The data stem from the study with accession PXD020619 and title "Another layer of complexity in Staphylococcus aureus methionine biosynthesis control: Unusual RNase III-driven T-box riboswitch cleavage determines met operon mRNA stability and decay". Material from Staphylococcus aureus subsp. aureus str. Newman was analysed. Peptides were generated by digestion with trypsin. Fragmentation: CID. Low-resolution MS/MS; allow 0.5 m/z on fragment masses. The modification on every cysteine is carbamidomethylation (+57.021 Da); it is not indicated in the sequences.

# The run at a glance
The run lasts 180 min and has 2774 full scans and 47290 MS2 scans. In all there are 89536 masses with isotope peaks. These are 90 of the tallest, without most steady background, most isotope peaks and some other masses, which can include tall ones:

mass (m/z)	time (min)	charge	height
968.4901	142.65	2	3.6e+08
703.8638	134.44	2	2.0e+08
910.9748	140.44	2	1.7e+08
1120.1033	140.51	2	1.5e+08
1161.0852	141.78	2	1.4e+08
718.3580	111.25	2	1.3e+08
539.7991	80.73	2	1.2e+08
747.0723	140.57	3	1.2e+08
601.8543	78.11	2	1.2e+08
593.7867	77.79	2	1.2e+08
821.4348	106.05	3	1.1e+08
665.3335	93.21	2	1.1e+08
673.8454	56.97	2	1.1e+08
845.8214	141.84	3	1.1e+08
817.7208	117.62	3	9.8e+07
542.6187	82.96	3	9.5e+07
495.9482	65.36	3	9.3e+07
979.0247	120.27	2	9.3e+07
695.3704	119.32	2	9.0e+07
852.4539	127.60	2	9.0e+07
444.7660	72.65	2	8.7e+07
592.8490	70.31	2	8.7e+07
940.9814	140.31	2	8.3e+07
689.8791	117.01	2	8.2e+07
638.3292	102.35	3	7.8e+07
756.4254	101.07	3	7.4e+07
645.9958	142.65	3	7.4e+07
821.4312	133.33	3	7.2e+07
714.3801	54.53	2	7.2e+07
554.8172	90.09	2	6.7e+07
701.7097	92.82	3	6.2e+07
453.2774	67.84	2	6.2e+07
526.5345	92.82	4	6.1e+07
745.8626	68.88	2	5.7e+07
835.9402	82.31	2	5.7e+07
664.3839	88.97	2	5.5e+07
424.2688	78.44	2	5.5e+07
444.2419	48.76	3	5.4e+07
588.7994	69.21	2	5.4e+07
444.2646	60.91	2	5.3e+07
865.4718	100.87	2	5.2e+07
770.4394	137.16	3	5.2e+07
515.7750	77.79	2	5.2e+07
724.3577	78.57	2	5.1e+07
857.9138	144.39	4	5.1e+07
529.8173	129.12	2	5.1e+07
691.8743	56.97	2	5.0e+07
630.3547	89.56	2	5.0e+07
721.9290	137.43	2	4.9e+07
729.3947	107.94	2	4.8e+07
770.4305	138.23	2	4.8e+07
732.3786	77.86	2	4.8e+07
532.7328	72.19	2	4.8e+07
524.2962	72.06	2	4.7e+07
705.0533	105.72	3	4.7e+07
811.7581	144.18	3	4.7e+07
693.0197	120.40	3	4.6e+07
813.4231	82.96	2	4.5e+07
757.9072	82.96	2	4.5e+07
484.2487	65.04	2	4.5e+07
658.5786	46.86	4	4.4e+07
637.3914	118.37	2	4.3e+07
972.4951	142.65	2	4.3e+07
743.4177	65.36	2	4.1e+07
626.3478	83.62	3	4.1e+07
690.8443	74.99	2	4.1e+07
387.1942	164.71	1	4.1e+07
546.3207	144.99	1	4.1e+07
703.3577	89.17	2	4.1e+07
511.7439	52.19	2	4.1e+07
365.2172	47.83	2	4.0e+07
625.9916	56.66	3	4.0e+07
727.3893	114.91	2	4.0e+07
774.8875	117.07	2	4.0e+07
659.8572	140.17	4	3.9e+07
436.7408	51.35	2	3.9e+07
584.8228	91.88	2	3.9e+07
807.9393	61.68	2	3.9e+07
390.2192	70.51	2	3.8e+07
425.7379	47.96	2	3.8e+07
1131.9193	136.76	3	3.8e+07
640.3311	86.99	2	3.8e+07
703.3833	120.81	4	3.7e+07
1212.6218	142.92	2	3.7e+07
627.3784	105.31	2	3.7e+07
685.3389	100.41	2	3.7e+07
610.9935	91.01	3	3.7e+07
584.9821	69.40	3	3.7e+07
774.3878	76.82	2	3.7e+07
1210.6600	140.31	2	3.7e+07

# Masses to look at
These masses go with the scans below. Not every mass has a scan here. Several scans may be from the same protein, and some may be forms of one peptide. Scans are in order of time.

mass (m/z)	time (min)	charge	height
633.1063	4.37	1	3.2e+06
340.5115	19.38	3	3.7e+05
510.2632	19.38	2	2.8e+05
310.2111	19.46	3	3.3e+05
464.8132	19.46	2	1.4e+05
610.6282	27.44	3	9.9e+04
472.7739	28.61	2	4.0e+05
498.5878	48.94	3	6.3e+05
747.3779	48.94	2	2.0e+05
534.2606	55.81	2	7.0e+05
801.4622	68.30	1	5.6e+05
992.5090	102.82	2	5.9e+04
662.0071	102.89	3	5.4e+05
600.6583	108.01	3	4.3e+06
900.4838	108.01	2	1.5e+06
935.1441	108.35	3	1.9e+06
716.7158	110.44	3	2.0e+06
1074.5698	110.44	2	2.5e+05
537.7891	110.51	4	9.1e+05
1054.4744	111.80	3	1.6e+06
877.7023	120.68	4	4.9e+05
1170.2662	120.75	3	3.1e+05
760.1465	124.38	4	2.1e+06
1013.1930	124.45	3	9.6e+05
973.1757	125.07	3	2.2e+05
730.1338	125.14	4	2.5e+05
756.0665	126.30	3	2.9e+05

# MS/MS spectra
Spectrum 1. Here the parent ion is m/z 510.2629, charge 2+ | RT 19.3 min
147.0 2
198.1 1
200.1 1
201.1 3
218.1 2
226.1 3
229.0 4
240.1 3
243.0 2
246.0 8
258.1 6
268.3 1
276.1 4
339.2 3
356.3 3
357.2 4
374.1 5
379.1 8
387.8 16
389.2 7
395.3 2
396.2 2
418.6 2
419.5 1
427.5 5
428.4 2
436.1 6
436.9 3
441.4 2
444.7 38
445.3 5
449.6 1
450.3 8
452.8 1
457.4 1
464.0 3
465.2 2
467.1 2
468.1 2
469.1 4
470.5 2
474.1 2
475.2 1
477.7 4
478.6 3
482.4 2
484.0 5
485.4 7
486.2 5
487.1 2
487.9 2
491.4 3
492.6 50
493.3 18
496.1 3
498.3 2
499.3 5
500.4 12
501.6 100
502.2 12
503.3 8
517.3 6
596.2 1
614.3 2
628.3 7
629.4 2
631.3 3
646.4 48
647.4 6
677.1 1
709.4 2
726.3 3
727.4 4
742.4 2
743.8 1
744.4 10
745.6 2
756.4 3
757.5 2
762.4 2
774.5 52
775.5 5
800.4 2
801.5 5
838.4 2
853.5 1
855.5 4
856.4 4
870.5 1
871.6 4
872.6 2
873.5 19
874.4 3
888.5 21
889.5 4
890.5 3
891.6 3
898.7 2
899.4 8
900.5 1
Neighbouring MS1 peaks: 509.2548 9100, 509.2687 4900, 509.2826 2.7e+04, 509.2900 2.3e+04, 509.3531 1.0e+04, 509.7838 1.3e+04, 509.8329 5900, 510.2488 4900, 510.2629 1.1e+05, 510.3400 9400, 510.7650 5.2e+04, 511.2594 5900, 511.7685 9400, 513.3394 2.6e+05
Possible peptides:
* MNKEQLEK [almost certain]
Source protein: Fructose-bisphosphate aldolase class 1 (fda, A6QK93)
Marked peaks: 276.1 -> y2; 389.2 -> y3; 517.3 -> y4; 646.4 -> y5; 774.5 -> y6; 387.8 -> y6^2; 888.5 -> y7; 444.7 -> y7^2; 503.3 -> b4; 631.3 -> b5; 744.4 -> b6; 873.5 -> b7; 499.3 -> y4-18; 628.3 -> y5-18; 756.4 -> y6-18; 871.6 -> y7-17; 229.0 -> b2-17; 356.3 -> b3-18; 357.2 -> b3-17; 614.3 -> b5-17; 726.3 -> b6-18; 727.4 -> b6-17; 855.5 -> b7-18; 501.6 -> prec-18^2; 502.2 -> prec-17^2; 629.4 -> y5-18+i; 647.4 -> y5+i; 745.6 -> b6+i; 775.5 -> y6+i; 872.6 -> y7-17+i; 874.4 -> b7+i; 889.5 -> y7+i

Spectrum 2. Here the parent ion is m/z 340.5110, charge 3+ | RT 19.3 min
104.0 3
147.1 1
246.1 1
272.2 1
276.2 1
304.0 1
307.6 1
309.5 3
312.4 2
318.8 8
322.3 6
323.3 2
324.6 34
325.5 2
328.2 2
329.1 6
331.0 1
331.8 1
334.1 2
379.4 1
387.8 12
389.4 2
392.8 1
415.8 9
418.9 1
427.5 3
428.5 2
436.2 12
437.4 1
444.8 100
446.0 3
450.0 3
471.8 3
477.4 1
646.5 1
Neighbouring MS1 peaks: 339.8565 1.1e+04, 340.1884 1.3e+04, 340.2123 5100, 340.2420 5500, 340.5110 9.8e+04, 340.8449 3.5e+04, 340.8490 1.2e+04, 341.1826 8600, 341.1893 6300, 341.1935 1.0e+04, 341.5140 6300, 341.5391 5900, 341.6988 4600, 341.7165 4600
The same neutral mass as scan 1, in a different charge state and at about the same time. Shared peaks include scan 1's y3, y6^2 and y7^2.
Possible peptides:
* MNKEQLEK [almost certain]
Source protein: Fructose-bisphosphate aldolase class 1 (fda, A6QK93)
Marked peaks: 389.4 -> y3; 387.8 -> y6^2; 444.8 -> y7^2

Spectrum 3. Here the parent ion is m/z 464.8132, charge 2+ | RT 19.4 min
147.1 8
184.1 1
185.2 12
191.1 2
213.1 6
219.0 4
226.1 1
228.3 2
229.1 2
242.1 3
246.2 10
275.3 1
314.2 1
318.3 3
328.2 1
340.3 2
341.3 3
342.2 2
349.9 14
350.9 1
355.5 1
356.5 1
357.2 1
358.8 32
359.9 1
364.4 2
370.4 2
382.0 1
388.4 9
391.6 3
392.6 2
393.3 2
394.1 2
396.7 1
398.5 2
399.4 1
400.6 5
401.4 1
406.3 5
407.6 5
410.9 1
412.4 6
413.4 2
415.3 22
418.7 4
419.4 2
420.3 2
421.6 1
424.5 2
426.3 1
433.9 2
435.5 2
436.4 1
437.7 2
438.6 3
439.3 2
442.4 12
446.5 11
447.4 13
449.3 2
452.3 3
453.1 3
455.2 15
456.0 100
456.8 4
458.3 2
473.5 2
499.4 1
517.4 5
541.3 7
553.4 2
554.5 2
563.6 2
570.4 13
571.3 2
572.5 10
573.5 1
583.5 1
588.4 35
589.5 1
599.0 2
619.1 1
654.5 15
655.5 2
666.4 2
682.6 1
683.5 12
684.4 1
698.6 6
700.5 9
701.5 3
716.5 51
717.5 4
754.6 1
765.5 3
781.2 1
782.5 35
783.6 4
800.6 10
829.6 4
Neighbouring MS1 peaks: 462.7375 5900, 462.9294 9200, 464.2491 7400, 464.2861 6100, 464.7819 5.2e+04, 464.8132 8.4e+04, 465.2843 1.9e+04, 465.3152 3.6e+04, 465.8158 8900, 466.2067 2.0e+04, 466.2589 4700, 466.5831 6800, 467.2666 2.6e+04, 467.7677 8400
Possible peptides:
* VLKAELKK [almost certain]
Source protein: Fructose-bisphosphate aldolase class 1 (fda, A6QK93)
Marked peaks: 147.1 -> y1; 388.4 -> y3; 517.4 -> y4; 588.4 -> y5; 716.5 -> y6; 358.8 -> y6^2; 829.6 -> y7; 415.3 -> y7^2; 341.3 -> b3; 412.4 -> b4; 541.3 -> b5; 654.5 -> b6; 782.5 -> b7; 370.4 -> y3-18; 570.4 -> y5-18; 349.9 -> y6-18^2; 765.5 -> b7-17; 185.2 -> a2; 456.0 -> prec-18^2; 413.4 -> b4+i; 589.5 -> y5+i; 655.5 -> b6+i; 717.5 -> y6+i; 783.6 -> b7+i

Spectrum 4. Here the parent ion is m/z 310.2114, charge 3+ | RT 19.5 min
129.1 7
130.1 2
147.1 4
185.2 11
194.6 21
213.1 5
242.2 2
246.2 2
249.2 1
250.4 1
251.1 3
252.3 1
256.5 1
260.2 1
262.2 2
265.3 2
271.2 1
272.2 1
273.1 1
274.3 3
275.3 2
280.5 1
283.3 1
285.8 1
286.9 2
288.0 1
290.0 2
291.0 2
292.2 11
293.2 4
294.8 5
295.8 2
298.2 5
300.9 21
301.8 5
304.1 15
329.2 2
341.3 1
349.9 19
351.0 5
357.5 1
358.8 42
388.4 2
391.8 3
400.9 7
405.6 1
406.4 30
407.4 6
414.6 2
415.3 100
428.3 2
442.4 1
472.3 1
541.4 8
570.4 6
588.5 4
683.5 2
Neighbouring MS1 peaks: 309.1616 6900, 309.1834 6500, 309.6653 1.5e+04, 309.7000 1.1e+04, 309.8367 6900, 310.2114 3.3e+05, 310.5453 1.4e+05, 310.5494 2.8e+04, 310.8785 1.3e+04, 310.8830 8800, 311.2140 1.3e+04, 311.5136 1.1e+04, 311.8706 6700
The same neutral mass as scan 3, at another charge and at about the same time. Recurring here: scan 3's b5, y1, y5, y6^2 and y7^2.
Possible peptides:
* VLKAELKK [almost certain]
Source protein: Fructose-bisphosphate aldolase class 1 (fda, A6QK93)
Marked peaks: 147.1 -> y1; 194.6 -> y3^2; 588.5 -> y5; 294.8 -> y5^2; 358.8 -> y6^2; 415.3 -> y7^2; 213.1 -> b2; 541.4 -> b5; 391.8 -> b7^2; 349.9 -> y6-18^2; 406.4 -> y7-18^2; 185.2 -> a2

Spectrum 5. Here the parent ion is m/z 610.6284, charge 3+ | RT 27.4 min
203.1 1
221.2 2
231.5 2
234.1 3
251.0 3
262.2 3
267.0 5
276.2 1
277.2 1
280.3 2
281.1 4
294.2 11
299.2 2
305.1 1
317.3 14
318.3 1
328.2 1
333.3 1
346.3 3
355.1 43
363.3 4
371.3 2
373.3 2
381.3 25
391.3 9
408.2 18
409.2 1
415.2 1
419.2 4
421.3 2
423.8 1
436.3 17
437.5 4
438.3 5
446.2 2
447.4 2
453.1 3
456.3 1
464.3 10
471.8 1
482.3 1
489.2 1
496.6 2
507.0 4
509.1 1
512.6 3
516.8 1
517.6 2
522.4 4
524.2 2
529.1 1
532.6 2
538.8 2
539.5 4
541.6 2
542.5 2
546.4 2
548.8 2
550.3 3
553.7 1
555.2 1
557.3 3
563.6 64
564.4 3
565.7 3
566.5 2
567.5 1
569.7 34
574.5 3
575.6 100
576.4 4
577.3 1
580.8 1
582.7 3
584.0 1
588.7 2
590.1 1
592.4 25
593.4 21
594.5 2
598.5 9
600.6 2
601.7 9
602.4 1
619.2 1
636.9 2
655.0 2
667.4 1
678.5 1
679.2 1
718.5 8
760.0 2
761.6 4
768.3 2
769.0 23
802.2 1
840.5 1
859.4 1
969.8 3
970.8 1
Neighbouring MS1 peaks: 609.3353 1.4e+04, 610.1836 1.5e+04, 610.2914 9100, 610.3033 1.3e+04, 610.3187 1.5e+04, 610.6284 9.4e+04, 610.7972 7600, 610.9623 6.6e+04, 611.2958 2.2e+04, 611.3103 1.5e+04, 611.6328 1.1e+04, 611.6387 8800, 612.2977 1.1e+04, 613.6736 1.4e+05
Possible peptides: none found

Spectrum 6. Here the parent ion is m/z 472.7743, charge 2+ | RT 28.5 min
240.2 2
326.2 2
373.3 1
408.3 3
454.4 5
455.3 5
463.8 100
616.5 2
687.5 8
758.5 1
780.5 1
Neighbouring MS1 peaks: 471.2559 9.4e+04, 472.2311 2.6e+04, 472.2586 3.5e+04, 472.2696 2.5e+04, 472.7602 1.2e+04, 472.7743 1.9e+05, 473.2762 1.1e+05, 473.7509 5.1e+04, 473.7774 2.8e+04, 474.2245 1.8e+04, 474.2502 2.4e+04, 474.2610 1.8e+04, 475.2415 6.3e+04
Possible peptides:
* EKANELLK [almost certain]
Source protein: Fructose-bisphosphate aldolase class 1 (fda, A6QK93)
Marked peaks: 373.3 -> y3; 616.5 -> y5; 687.5 -> y6; 408.3 -> y7^2; 240.2 -> b2-18; 780.5 -> b7-18; 463.8 -> prec-18^2

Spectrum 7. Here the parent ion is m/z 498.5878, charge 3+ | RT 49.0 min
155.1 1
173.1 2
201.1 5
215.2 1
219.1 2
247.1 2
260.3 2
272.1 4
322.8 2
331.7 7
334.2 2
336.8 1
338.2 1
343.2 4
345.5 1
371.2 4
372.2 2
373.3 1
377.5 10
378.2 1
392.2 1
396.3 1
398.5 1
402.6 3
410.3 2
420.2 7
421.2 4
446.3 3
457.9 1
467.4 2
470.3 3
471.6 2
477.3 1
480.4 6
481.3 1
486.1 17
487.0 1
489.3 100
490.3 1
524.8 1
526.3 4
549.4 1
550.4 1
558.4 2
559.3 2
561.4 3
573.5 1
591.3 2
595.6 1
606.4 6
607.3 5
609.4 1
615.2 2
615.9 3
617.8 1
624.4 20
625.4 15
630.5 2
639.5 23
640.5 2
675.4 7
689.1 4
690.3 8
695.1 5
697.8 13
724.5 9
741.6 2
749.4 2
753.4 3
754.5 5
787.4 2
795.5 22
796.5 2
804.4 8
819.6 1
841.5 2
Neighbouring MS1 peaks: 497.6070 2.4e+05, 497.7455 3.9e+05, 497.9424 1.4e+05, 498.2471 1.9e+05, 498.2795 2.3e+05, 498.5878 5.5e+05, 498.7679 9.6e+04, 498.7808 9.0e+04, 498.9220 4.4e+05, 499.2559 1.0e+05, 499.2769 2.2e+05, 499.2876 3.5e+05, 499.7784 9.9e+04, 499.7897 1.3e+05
Possible peptides:
* VFKDTVENDGEIK [almost certain]
Source protein: Aspartate--tRNA ligase (aspS, A6QHH2)
Marked peaks: 446.3 -> y4; 561.4 -> y5; 675.4 -> y6; 804.4 -> y7; 624.4 -> y11^2; 697.8 -> y12^2; 591.3 -> b5; 690.3 -> b6

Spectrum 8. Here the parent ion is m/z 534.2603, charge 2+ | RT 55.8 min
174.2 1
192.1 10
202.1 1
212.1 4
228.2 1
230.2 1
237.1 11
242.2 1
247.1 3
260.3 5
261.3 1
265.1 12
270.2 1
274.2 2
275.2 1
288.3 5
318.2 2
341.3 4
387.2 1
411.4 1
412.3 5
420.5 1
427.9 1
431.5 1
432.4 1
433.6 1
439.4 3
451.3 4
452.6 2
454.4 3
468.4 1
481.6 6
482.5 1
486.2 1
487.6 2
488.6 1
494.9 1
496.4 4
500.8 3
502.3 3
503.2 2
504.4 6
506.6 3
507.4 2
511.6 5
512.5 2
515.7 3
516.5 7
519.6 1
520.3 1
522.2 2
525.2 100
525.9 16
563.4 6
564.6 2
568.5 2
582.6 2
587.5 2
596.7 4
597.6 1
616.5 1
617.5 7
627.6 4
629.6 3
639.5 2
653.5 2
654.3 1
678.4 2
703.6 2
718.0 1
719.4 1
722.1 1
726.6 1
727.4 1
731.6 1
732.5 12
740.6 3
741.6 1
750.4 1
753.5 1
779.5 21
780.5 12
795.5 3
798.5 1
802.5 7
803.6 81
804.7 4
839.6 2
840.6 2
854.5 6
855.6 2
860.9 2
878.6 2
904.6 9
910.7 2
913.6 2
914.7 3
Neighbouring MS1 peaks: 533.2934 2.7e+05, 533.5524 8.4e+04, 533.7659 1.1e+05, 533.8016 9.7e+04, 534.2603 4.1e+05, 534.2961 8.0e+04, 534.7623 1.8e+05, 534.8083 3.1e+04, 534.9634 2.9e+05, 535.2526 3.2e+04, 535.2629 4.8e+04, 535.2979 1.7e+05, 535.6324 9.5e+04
Possible peptides:
* YTADYLADK(+8) [almost certain]
Source protein: Fructose-bisphosphate aldolase class 1 (fda, A6QK93)
Marked peaks: 341.3 -> y3; 454.4 -> y4; 617.5 -> y5; 732.5 -> y6; 803.6 -> y7; 904.6 -> y8; 265.1 -> b2; 451.3 -> b4; 318.2 -> b3-18; 237.1 -> a2; 525.2 -> prec-18^2; 804.7 -> y7+i

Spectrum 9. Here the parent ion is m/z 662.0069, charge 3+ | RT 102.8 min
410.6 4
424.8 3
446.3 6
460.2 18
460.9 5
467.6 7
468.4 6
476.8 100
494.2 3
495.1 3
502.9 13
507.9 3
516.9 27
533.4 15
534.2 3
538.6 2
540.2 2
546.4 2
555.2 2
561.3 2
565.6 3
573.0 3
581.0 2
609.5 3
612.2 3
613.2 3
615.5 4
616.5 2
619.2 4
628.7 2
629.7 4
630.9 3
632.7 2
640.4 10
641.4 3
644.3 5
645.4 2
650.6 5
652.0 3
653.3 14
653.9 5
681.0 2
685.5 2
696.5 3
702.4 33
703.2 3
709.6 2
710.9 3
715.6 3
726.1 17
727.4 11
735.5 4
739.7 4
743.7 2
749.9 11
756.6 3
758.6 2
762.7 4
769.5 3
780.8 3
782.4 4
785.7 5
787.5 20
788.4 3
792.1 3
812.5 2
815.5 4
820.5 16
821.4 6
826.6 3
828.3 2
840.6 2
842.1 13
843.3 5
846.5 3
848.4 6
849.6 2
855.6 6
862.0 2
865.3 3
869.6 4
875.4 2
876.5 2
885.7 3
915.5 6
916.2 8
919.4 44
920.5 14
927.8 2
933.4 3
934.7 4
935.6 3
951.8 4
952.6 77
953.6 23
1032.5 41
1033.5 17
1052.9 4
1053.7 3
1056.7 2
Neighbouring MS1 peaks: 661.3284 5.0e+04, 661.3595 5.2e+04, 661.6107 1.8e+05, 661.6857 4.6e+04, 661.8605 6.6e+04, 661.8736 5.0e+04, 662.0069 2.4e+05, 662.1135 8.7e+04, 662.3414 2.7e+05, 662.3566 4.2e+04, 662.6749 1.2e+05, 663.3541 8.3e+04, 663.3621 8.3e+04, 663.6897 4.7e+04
Possible peptides:
* VHDGEFYALPQSPQLFK(+8) [almost certain]
Source protein: Aspartate--tRNA ligase (aspS, A6QHH2)
Marked peaks: 640.4 -> y5; 727.4 -> y6; 952.6 -> y8; 476.8 -> y8^2; 533.4 -> y9^2; 848.4 -> b7; 919.4 -> b8; 460.2 -> b8^2; 1032.5 -> b9; 516.9 -> b9^2; 842.1 -> b15^2; 641.4 -> y5+i; 849.6 -> b7+i; 920.5 -> b8+i; 953.6 -> y8+i; 1033.5 -> b9+i

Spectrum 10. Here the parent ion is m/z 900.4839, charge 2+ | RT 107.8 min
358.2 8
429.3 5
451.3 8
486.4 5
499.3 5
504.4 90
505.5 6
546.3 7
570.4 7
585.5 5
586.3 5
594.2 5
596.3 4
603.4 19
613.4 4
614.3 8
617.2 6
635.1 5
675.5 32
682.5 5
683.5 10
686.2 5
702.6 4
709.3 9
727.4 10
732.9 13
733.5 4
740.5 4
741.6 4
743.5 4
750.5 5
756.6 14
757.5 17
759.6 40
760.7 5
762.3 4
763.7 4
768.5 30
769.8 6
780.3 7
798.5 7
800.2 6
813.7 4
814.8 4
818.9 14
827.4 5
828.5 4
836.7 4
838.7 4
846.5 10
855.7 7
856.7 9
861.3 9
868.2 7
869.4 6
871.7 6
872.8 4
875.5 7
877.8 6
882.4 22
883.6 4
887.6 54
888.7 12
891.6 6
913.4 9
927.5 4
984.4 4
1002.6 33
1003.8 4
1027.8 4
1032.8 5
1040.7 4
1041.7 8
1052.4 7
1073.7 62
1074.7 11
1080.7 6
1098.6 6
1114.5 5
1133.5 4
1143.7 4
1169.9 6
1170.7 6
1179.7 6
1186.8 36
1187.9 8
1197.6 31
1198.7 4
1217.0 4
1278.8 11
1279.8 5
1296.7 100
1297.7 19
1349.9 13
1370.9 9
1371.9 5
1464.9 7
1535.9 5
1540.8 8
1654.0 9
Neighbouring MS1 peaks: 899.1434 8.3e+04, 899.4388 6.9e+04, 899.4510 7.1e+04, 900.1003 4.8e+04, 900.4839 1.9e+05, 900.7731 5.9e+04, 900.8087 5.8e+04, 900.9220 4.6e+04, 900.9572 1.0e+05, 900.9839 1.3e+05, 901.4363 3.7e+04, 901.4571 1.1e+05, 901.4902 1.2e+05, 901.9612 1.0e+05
Relative to scan 8, the neutral mass is about 732.45 Da heavier. Shared peaks include scan 8's b4. Shifted by that mass: scan 8's y3 to 1073.7 (y10 here), y4 to 1186.8 (y11 here), y5 to 1349.9 (y12 here), y6 to 1464.9 (y13 here), y7 to 1535.9 (y14 here).
Possible peptides:
* YTADYLADKGVVPFLK [almost certain]
Source protein: Fructose-bisphosphate aldolase class 1 (fda, A6QK93)
Marked peaks: 504.4 -> y4; 603.4 -> y5; 702.6 -> y6; 759.6 -> y7; 887.6 -> y8; 1002.6 -> y9; 1073.7 -> y10; 1186.8 -> y11; 1349.9 -> y12; 675.5 -> y12^2; 1464.9 -> y13; 732.9 -> y13^2; 1535.9 -> y14; 768.5 -> y14^2; 451.3 -> b4; 614.3 -> b5; 727.4 -> b6; 798.5 -> b7; 913.4 -> b8; 1098.6 -> b10; 1197.6 -> b11; 1296.7 -> b12; 1540.8 -> b14; 1654.0 -> b15; 486.4 -> y4-18; 585.5 -> y5-18; 741.6 -> y7-18; 596.3 -> b5-18; 709.3 -> b6-18; 1179.7 -> b11-18; 1278.8 -> b12-18; 891.6 -> prec-18^2; 505.5 -> y4+i; 760.7 -> y7+i; 888.7 -> y8+i; 1003.8 -> y9+i; 1074.7 -> y10+i; 1187.9 -> y11+i; 1198.7 -> b11+i; 1297.7 -> b12+i

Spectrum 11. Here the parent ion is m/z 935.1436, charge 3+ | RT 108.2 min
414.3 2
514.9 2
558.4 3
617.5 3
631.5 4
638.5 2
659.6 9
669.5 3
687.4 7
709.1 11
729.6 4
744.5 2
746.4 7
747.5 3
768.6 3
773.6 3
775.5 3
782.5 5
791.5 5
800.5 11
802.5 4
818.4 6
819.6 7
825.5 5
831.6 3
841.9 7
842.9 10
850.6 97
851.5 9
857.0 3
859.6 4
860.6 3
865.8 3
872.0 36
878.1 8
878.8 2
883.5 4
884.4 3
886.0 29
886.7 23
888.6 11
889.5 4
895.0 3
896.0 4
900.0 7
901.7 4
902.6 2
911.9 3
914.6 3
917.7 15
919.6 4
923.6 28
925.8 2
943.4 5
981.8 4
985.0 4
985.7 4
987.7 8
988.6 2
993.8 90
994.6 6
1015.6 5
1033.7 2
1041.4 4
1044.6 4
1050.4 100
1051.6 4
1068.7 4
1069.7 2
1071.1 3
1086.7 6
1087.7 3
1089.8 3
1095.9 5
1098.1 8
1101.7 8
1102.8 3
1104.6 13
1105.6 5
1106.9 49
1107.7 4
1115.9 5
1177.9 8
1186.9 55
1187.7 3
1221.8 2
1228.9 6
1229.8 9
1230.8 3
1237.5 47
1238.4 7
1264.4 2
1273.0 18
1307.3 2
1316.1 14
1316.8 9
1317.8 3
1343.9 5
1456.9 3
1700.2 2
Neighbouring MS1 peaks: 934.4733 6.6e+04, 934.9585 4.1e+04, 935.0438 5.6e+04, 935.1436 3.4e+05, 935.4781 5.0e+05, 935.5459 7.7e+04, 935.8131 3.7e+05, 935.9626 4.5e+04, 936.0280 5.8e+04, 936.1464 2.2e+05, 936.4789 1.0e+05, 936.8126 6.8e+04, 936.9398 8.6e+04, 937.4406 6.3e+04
Possible peptides:
* TASATCLLTNAPGEVSDKQLEELSLR [almost certain]
Source protein: Aspartate--tRNA ligase (aspS, A6QHH2)
Marked peaks: 746.4 -> y6; 859.6 -> y7; 659.6 -> y11^2; 709.1 -> y12^2; 773.6 -> y13^2; 850.6 -> y15^2; 886.0 -> y16^2; 993.8 -> y18^2; 1050.4 -> y19^2; 1106.9 -> y20^2; 1186.9 -> y21^2; 1237.5 -> y22^2; 1273.0 -> y23^2; 1316.1 -> y24^2; 878.1 -> y24^3; 818.4 -> b8; 919.6 -> b9; 1104.6 -> b11; 842.9 -> y23-18^3; 872.0 -> y24-18^3; 800.5 -> b8-18; 747.5 -> y6+i; 1105.6 -> b11+i

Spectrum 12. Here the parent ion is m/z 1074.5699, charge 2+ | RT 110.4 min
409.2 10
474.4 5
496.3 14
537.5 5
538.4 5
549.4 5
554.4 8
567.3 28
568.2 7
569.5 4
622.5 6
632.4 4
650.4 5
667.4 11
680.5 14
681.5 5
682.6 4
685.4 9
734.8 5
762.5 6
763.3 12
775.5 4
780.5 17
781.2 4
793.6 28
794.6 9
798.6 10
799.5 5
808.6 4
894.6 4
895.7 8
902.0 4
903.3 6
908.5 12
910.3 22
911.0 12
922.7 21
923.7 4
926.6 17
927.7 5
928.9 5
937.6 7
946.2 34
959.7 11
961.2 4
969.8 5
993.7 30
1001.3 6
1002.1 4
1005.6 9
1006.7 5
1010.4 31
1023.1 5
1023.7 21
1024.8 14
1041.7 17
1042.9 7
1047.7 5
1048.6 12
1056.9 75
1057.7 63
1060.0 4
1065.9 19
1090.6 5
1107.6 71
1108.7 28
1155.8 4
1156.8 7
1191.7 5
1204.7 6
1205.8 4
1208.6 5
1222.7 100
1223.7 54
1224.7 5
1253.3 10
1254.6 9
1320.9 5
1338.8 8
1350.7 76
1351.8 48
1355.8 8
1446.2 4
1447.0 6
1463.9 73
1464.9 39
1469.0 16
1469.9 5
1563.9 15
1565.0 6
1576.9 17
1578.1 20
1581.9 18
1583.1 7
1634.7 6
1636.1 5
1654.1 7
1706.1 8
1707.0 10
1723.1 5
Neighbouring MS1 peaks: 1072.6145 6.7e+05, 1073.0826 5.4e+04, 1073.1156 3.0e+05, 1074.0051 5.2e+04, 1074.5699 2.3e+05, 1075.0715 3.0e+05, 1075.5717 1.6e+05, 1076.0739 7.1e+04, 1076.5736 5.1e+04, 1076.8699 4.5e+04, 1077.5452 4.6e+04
Possible peptides:
* EKANELLKDNAELIASFSR [almost certain]
Source protein: Fructose-bisphosphate aldolase class 1 (fda, A6QK93)
Marked peaks: 409.2 -> y3; 496.3 -> y4; 567.3 -> y5; 680.5 -> y6; 793.6 -> y7; 922.7 -> y8; 993.7 -> y9; 1107.6 -> y10; 1222.7 -> y11; 1350.7 -> y12; 1463.9 -> y13; 1576.9 -> y14; 1706.1 -> y15; 946.2 -> y17^2; 1010.4 -> y18^2; 685.4 -> b6; 798.6 -> b7; 926.6 -> b8; 1041.7 -> b9; 1355.8 -> b12; 1469.0 -> b13; 1581.9 -> b14; 549.4 -> y5-18; 775.5 -> y7-18; 1090.6 -> y10-17; 1204.7 -> y11-18; 667.4 -> b6-18; 780.5 -> b7-18; 908.5 -> b8-18; 1208.6 -> b11-18; 1563.9 -> b14-18; 1065.9 -> prec-18^2; 568.2 -> y5+i; 681.5 -> y6+i; 794.6 -> y7+i; 799.5 -> b7+i; 923.7 -> y8+i; 927.7 -> b8+i; 1042.9 -> b9+i; 1108.7 -> y10+i; 1205.8 -> y11-18+i; 1223.7 -> y11+i; 1351.8 -> y12+i; 1464.9 -> y13+i; 1469.9 -> b13+i; 1578.1 -> y14+i; 1583.1 -> b14+i; 1707.0 -> y15+i

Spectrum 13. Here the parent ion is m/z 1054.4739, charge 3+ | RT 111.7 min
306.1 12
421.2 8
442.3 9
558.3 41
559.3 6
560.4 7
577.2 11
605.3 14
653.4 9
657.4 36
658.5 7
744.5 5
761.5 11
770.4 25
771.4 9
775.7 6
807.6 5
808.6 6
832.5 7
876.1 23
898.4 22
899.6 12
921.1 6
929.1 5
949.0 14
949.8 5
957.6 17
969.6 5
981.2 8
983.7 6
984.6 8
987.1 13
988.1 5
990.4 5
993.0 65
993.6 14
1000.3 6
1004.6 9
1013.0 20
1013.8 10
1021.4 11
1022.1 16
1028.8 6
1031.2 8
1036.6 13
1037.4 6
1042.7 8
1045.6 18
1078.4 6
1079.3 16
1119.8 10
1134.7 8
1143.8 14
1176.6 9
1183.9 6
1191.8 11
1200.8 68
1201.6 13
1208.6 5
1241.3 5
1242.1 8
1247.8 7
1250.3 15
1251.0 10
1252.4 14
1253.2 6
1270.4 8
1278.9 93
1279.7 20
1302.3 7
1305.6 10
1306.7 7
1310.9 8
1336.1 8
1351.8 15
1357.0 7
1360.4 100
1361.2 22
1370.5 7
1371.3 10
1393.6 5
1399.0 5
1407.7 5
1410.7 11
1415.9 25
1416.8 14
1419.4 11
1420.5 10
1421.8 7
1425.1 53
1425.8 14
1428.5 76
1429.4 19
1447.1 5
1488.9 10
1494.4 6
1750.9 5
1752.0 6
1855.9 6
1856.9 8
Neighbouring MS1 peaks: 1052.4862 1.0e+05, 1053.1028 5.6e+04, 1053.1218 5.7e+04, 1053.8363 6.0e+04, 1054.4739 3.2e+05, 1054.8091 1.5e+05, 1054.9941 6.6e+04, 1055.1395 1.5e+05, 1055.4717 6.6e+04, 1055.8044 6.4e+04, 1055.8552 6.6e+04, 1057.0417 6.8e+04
Possible peptides:
* ALKEYGVNEDQYSNEDEMFQLVHDMR as its M+1 isotope [highly likely]
Source protein: Fructose-bisphosphate aldolase class 1 (fda, A6QK93)
Marked peaks: 306.1 -> y2; 421.2 -> y3; 558.3 -> y4; 657.4 -> y5; 770.4 -> y6; 898.4 -> y7; 1045.6 -> y8; 1176.6 -> y9; 1305.6 -> y10; 653.4 -> y10^2; 832.5 -> y13^2; 876.1 -> y14^2; 957.6 -> y15^2; 1021.4 -> y16^2; 1079.3 -> y17^2; 1143.8 -> y18^2; 1200.8 -> y19^2; 1250.3 -> y20^2; 1278.9 -> y21^2; 1360.4 -> y22^2; 1425.1 -> y23^2; 1488.9 -> y24^2; 442.3 -> b4; 605.3 -> b5; 761.5 -> b7; 1004.6 -> b9; 560.4 -> b10^2; 1410.7 -> b12; 1855.9 -> b16; 993.0 -> b17^2; 1252.4 -> b21^2; 1302.3 -> b22^2; 1428.5 -> b24^2; 744.5 -> b7-17; 1393.6 -> b12-17; 559.3 -> y4+i; 658.5 -> y5+i; 771.4 -> y6+i; 899.6 -> y7+i; 1306.7 -> y10+i; 1856.9 -> b16+i

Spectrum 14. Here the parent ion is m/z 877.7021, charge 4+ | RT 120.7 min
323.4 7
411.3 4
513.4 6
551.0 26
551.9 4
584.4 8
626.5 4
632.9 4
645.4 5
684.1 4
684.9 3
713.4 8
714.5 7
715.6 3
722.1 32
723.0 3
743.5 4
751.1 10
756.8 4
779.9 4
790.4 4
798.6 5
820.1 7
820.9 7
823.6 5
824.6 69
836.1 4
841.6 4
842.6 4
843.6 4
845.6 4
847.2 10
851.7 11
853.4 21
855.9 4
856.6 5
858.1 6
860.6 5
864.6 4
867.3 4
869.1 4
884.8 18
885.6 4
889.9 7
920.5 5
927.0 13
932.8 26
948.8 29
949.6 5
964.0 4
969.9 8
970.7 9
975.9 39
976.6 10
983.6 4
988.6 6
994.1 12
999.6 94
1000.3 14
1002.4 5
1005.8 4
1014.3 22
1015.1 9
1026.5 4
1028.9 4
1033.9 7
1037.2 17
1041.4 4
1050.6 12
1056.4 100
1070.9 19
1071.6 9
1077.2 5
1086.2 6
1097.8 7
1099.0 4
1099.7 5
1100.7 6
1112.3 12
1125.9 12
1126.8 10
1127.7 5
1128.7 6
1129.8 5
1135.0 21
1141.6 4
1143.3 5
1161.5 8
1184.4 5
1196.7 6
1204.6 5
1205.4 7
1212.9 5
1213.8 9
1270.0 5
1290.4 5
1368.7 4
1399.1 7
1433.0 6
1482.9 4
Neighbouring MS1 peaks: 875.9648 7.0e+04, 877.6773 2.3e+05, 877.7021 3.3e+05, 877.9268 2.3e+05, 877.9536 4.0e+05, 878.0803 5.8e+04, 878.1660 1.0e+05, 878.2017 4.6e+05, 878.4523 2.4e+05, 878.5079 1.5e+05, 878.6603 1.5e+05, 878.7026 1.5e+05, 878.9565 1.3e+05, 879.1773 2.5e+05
Possible peptides:
* VDKGLAEEQNGVQLMKPIDNLDNLLDRANER [almost certain]
Source protein: Fructose-bisphosphate aldolase class 1 (fda, A6QK93)
Marked peaks: 645.4 -> y5; 1100.7 -> y9; 551.0 -> y9^2; 722.1 -> y12^2; 884.8 -> y15^2; 948.8 -> y16^2; 1014.3 -> y17^2; 1070.9 -> y18^2; 1135.0 -> y19^2; 932.8 -> y24^3; 999.6 -> y26^3; 1037.2 -> y27^3; 1056.4 -> y28^3; 513.4 -> b5; 584.4 -> b6; 713.4 -> b7; 970.7 -> b9; 1141.6 -> b11; 1368.7 -> b13; 1112.3 -> b30^3; 975.9 -> b18^2 or y25^3

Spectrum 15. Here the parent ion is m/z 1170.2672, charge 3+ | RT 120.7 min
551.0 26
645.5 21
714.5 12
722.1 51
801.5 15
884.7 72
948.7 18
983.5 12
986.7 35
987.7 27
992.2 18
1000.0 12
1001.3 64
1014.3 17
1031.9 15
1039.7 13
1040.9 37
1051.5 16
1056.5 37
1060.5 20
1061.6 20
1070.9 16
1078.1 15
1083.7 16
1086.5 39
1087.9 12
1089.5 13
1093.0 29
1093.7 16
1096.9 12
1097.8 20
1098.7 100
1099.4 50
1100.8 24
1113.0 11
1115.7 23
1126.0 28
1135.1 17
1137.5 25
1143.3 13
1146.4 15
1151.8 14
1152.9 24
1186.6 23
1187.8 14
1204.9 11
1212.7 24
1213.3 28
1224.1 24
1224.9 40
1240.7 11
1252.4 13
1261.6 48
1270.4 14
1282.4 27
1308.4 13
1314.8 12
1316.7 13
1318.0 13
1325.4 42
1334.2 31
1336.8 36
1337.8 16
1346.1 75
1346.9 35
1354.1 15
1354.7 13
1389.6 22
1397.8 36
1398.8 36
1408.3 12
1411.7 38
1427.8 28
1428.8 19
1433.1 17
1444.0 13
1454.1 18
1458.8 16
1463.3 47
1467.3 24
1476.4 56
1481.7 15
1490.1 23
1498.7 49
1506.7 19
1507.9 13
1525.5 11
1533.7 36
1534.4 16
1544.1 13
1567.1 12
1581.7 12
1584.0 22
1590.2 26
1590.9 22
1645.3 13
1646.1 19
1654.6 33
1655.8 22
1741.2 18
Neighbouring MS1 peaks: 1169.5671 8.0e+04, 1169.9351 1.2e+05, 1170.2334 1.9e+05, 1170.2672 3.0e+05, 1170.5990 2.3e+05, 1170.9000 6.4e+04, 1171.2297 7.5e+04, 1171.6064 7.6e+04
Possible peptides:
* VDKGLAEEQNGVQLMKPIDN(deam)LDNLLDRANER [about even]
* VDKGLAEEQNGVQLMKPIDNLDN(deam)LLDRANER [less likely]
* VDKGLAEEQNGVQLMKPIDNLDNLLDRAN(deam)ER [less likely]
* VDKGLAEEQN(deam)GVQLMKPIDNLDNLLDRANER [less likely]
Source protein: Fructose-bisphosphate aldolase class 1 (fda, A6QK93)
Marked peaks for the first candidate: 645.5 -> y5; 986.7 -> y8; 1100.8 -> y9; 551.0 -> y9^2; 1070.9 -> y18^2; 1135.1 -> y19^2; 1213.3 -> y21^2; 1270.4 -> y22^2; 1334.2 -> y23^2; 1398.8 -> y24^2; 1463.3 -> y25^2; 1498.7 -> y26^2; 1584.0 -> y28^2; 1137.5 -> y30^3; 1240.7 -> b12; 1481.7 -> b14; 1433.1 -> b26^2; 987.7 -> y8+i

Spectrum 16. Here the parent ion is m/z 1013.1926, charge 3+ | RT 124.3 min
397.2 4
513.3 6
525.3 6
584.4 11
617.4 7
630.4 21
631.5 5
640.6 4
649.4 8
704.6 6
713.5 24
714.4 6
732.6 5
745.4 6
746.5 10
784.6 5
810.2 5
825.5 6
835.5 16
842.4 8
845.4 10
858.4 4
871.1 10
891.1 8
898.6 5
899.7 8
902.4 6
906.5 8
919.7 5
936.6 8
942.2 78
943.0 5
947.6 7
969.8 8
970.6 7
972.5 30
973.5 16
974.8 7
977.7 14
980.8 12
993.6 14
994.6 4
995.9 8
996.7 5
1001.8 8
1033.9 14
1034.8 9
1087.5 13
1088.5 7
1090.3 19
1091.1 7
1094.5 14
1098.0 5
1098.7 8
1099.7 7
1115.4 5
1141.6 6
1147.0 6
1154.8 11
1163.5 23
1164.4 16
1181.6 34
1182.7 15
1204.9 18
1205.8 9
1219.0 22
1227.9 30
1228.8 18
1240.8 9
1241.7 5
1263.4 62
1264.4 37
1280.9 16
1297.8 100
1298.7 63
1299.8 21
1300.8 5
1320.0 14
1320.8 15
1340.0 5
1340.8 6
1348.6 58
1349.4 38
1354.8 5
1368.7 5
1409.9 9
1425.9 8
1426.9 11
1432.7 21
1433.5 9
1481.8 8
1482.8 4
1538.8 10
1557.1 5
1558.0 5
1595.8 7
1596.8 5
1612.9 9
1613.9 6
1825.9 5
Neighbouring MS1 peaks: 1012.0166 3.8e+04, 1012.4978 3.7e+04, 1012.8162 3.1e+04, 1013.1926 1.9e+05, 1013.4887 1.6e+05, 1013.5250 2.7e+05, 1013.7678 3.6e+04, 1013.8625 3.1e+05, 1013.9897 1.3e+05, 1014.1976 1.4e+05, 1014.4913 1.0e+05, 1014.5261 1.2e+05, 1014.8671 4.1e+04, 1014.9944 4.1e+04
Against scan 14, this peptide measures about 470.22 Da lighter. Recurring here: scan 14's b5, b6, b7, b11 and b13. Shifted by that mass, divided by the ion's charge: that scan's y9 to 630.4 (y5 here), y15^2 to 649.4 (y11^2 here), y18^2 to 835.5 (y14^2 here), y19^2 to 899.7 (y15^2 here).
Possible peptides:
* VDKGLAEEQNGVQLMKPIDNLDNLLDR [almost certain]
Source protein: Fructose-bisphosphate aldolase class 1 (fda, A6QK93)
Marked peaks: 630.4 -> y5; 745.4 -> y6; 858.4 -> y7; 972.5 -> y8; 1087.5 -> y9; 1297.8 -> y11; 649.4 -> y11^2; 1425.9 -> y12; 835.5 -> y14^2; 899.7 -> y15^2; 977.7 -> y17^2; 1098.7 -> y19^2; 1163.5 -> y20^2; 1227.9 -> y21^2; 1263.4 -> y22^2; 1320.0 -> y23^2; 1348.6 -> y24^2; 942.2 -> y25^3; 513.3 -> b5; 584.4 -> b6; 713.5 -> b7; 842.4 -> b8; 1141.6 -> b11; 1240.8 -> b12; 1368.7 -> b13; 1481.8 -> b14; 1612.9 -> b15; 871.1 -> b16^2; 919.7 -> b17^2; 1033.9 -> b19^2; 1204.9 -> b22^2; 1432.7 -> b26^2; 825.5 -> b8-17; 1595.8 -> b15-17; 631.5 -> y5+i; 714.4 -> b7+i; 973.5 -> y8+i; 1088.5 -> y9+i; 1241.7 -> b12+i; 1298.7 -> y11+i; 1482.8 -> b14+i; 1596.8 -> b15-17+i; 1613.9 -> b15+i

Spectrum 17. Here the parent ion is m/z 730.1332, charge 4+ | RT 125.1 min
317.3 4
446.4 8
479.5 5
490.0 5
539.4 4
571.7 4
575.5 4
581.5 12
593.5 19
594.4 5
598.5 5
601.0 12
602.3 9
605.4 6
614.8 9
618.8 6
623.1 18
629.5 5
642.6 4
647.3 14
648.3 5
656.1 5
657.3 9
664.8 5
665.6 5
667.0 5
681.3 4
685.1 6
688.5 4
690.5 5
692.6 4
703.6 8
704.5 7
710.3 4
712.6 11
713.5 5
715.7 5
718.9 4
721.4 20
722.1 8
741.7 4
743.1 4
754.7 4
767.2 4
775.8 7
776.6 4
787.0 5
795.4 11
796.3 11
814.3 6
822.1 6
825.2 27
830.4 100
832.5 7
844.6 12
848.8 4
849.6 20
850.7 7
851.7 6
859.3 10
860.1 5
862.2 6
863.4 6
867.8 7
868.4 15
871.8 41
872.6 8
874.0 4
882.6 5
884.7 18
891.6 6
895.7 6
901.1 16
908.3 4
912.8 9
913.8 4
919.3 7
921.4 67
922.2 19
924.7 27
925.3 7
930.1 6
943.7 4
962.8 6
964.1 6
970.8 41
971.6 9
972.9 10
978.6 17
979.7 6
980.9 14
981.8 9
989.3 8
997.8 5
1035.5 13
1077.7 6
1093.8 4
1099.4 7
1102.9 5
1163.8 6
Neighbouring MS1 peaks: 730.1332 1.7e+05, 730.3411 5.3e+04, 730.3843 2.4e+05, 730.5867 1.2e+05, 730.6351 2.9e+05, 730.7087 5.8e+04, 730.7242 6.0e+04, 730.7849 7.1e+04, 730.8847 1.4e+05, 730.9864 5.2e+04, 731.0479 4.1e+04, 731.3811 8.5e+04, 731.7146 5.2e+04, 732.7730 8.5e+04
Possible peptides:
* MRSNILELNEQGIKDVVEQQFEVAK [almost certain]
Source protein: Fructose-bisphosphate aldolase class 1 (fda, A6QK93)
Marked peaks: 317.3 -> y3; 446.4 -> y4; 593.5 -> y5; 721.4 -> y6; 849.6 -> y7; 978.6 -> y8; 1077.7 -> y9; 795.4 -> y14^2; 980.9 -> y17^2; 602.3 -> b5; 844.6 -> b7; 601.0 -> b10^2; 871.8 -> b15^2; 581.5 -> b15^3; 921.4 -> b16^2; 970.8 -> b17^2; 1035.5 -> b18^2; 825.2 -> b21^3; 901.1 -> b23^3; 832.5 -> y7-17; 594.4 -> y5+i; 850.7 -> y7+i; 979.7 -> y8+i

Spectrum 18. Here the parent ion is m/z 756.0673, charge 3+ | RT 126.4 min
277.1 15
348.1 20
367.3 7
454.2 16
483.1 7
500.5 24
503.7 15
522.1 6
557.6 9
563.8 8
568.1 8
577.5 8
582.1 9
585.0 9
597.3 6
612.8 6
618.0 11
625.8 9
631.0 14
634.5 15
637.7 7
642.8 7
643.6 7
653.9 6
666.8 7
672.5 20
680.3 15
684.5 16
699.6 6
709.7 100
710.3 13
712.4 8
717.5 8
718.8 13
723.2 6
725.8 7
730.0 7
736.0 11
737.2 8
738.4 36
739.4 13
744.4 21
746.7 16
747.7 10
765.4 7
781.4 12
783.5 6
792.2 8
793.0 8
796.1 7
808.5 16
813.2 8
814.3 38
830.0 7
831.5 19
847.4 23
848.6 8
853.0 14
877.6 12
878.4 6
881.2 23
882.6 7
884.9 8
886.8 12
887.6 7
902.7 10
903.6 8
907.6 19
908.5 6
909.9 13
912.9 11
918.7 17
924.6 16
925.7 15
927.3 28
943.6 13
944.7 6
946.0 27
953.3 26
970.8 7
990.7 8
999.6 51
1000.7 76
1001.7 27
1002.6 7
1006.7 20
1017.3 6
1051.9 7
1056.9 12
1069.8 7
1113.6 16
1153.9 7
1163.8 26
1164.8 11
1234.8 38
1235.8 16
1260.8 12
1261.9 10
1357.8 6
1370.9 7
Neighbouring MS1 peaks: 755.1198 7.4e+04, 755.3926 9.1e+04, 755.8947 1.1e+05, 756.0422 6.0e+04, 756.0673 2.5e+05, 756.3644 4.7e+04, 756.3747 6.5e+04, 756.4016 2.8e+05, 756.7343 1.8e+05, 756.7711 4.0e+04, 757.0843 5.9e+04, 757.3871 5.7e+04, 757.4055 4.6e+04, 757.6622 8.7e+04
Possible peptides:
* DR(+10)EGIVQVVFNPAFSEEALK(+8) [almost certain]
Source protein: Aspartate--tRNA ligase (aspS, A6QHH2)
Marked peaks: 597.3 -> y5; 684.5 -> y6; 831.5 -> y7; 999.6 -> y9; 500.5 -> y9^2; 1113.6 -> y10; 557.6 -> y10^2; 1260.8 -> y11; 631.0 -> y11^2; 730.0 -> y13^2; 808.5 -> b7; 907.6 -> b8; 1006.7 -> b9; 1153.9 -> b10; 577.5 -> b10^2; 634.5 -> b11^2; 792.2 -> b14^2; 1056.9 -> b19^2; 709.7 -> b13-18^2; 680.3 -> y12^2 or b6; 908.5 -> b8+i; 1261.9 -> y11+i

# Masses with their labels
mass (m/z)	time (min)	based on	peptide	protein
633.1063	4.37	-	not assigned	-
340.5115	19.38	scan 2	MNKEQLEK	fda
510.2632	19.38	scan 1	MNKEQLEK	fda
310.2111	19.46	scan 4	VLKAELKK	fda
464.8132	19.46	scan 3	VLKAELKK	fda
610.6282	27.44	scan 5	not assigned	-
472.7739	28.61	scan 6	EKANELLK	fda
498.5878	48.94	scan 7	VFKDTVENDGEIK	aspS
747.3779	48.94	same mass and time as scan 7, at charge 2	VFKDTVENDGEIK	aspS
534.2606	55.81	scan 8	YTADYLADK(+8)	fda
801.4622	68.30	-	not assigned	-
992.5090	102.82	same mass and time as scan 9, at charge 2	VHDGEFYALPQSPQLFK(+8)	aspS
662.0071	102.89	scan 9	VHDGEFYALPQSPQLFK(+8)	aspS
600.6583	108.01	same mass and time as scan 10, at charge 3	YTADYLADKGVVPFLK	fda
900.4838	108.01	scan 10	YTADYLADKGVVPFLK	fda
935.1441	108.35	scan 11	TASATCLLTNAPGEVSDKQLEELSLR	aspS
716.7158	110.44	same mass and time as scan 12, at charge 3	EKANELLKDNAELIASFSR	fda
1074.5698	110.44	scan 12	EKANELLKDNAELIASFSR	fda
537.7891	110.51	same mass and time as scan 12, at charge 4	EKANELLKDNAELIASFSR	fda
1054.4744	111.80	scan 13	ALKEYGVNEDQYSNEDEMFQLVHDMR as its M+1 isotope	fda
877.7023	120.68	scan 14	VDKGLAEEQNGVQLMKPIDNLDNLLDRANER	fda
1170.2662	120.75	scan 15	VDKGLAEEQNGVQLMKPIDN(deam)LDNLLDRANER (site uncertain)	fda
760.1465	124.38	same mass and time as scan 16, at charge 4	VDKGLAEEQNGVQLMKPIDNLDNLLDR	fda
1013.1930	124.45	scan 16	VDKGLAEEQNGVQLMKPIDNLDNLLDR	fda
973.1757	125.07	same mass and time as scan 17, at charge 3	MRSNILELNEQGIKDVVEQQFEVAK	fda
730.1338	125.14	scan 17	MRSNILELNEQGIKDVVEQQFEVAK	fda
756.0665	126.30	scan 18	DR(+10)EGIVQVVFNPAFSEEALK(+8)	aspS

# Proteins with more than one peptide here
- Scans 1, 2, 3, 4, 6, 8, 10, 12, 13, 14, 15, 16 and 17: 10 peptides of Fructose-bisphosphate aldolase class 1 (fda, A6QK93). These scans cover residues 1-8, 29-54, 86-132, 139-163, 191-198 and 244-262 of its 296 residues.
- Scans 7, 9, 11 and 18: 4 peptides of Aspartate--tRNA ligase (aspS, A6QHH2). These scans cover residues 42-61, 188-204, 313-325 and 560-585 of its 588 residues.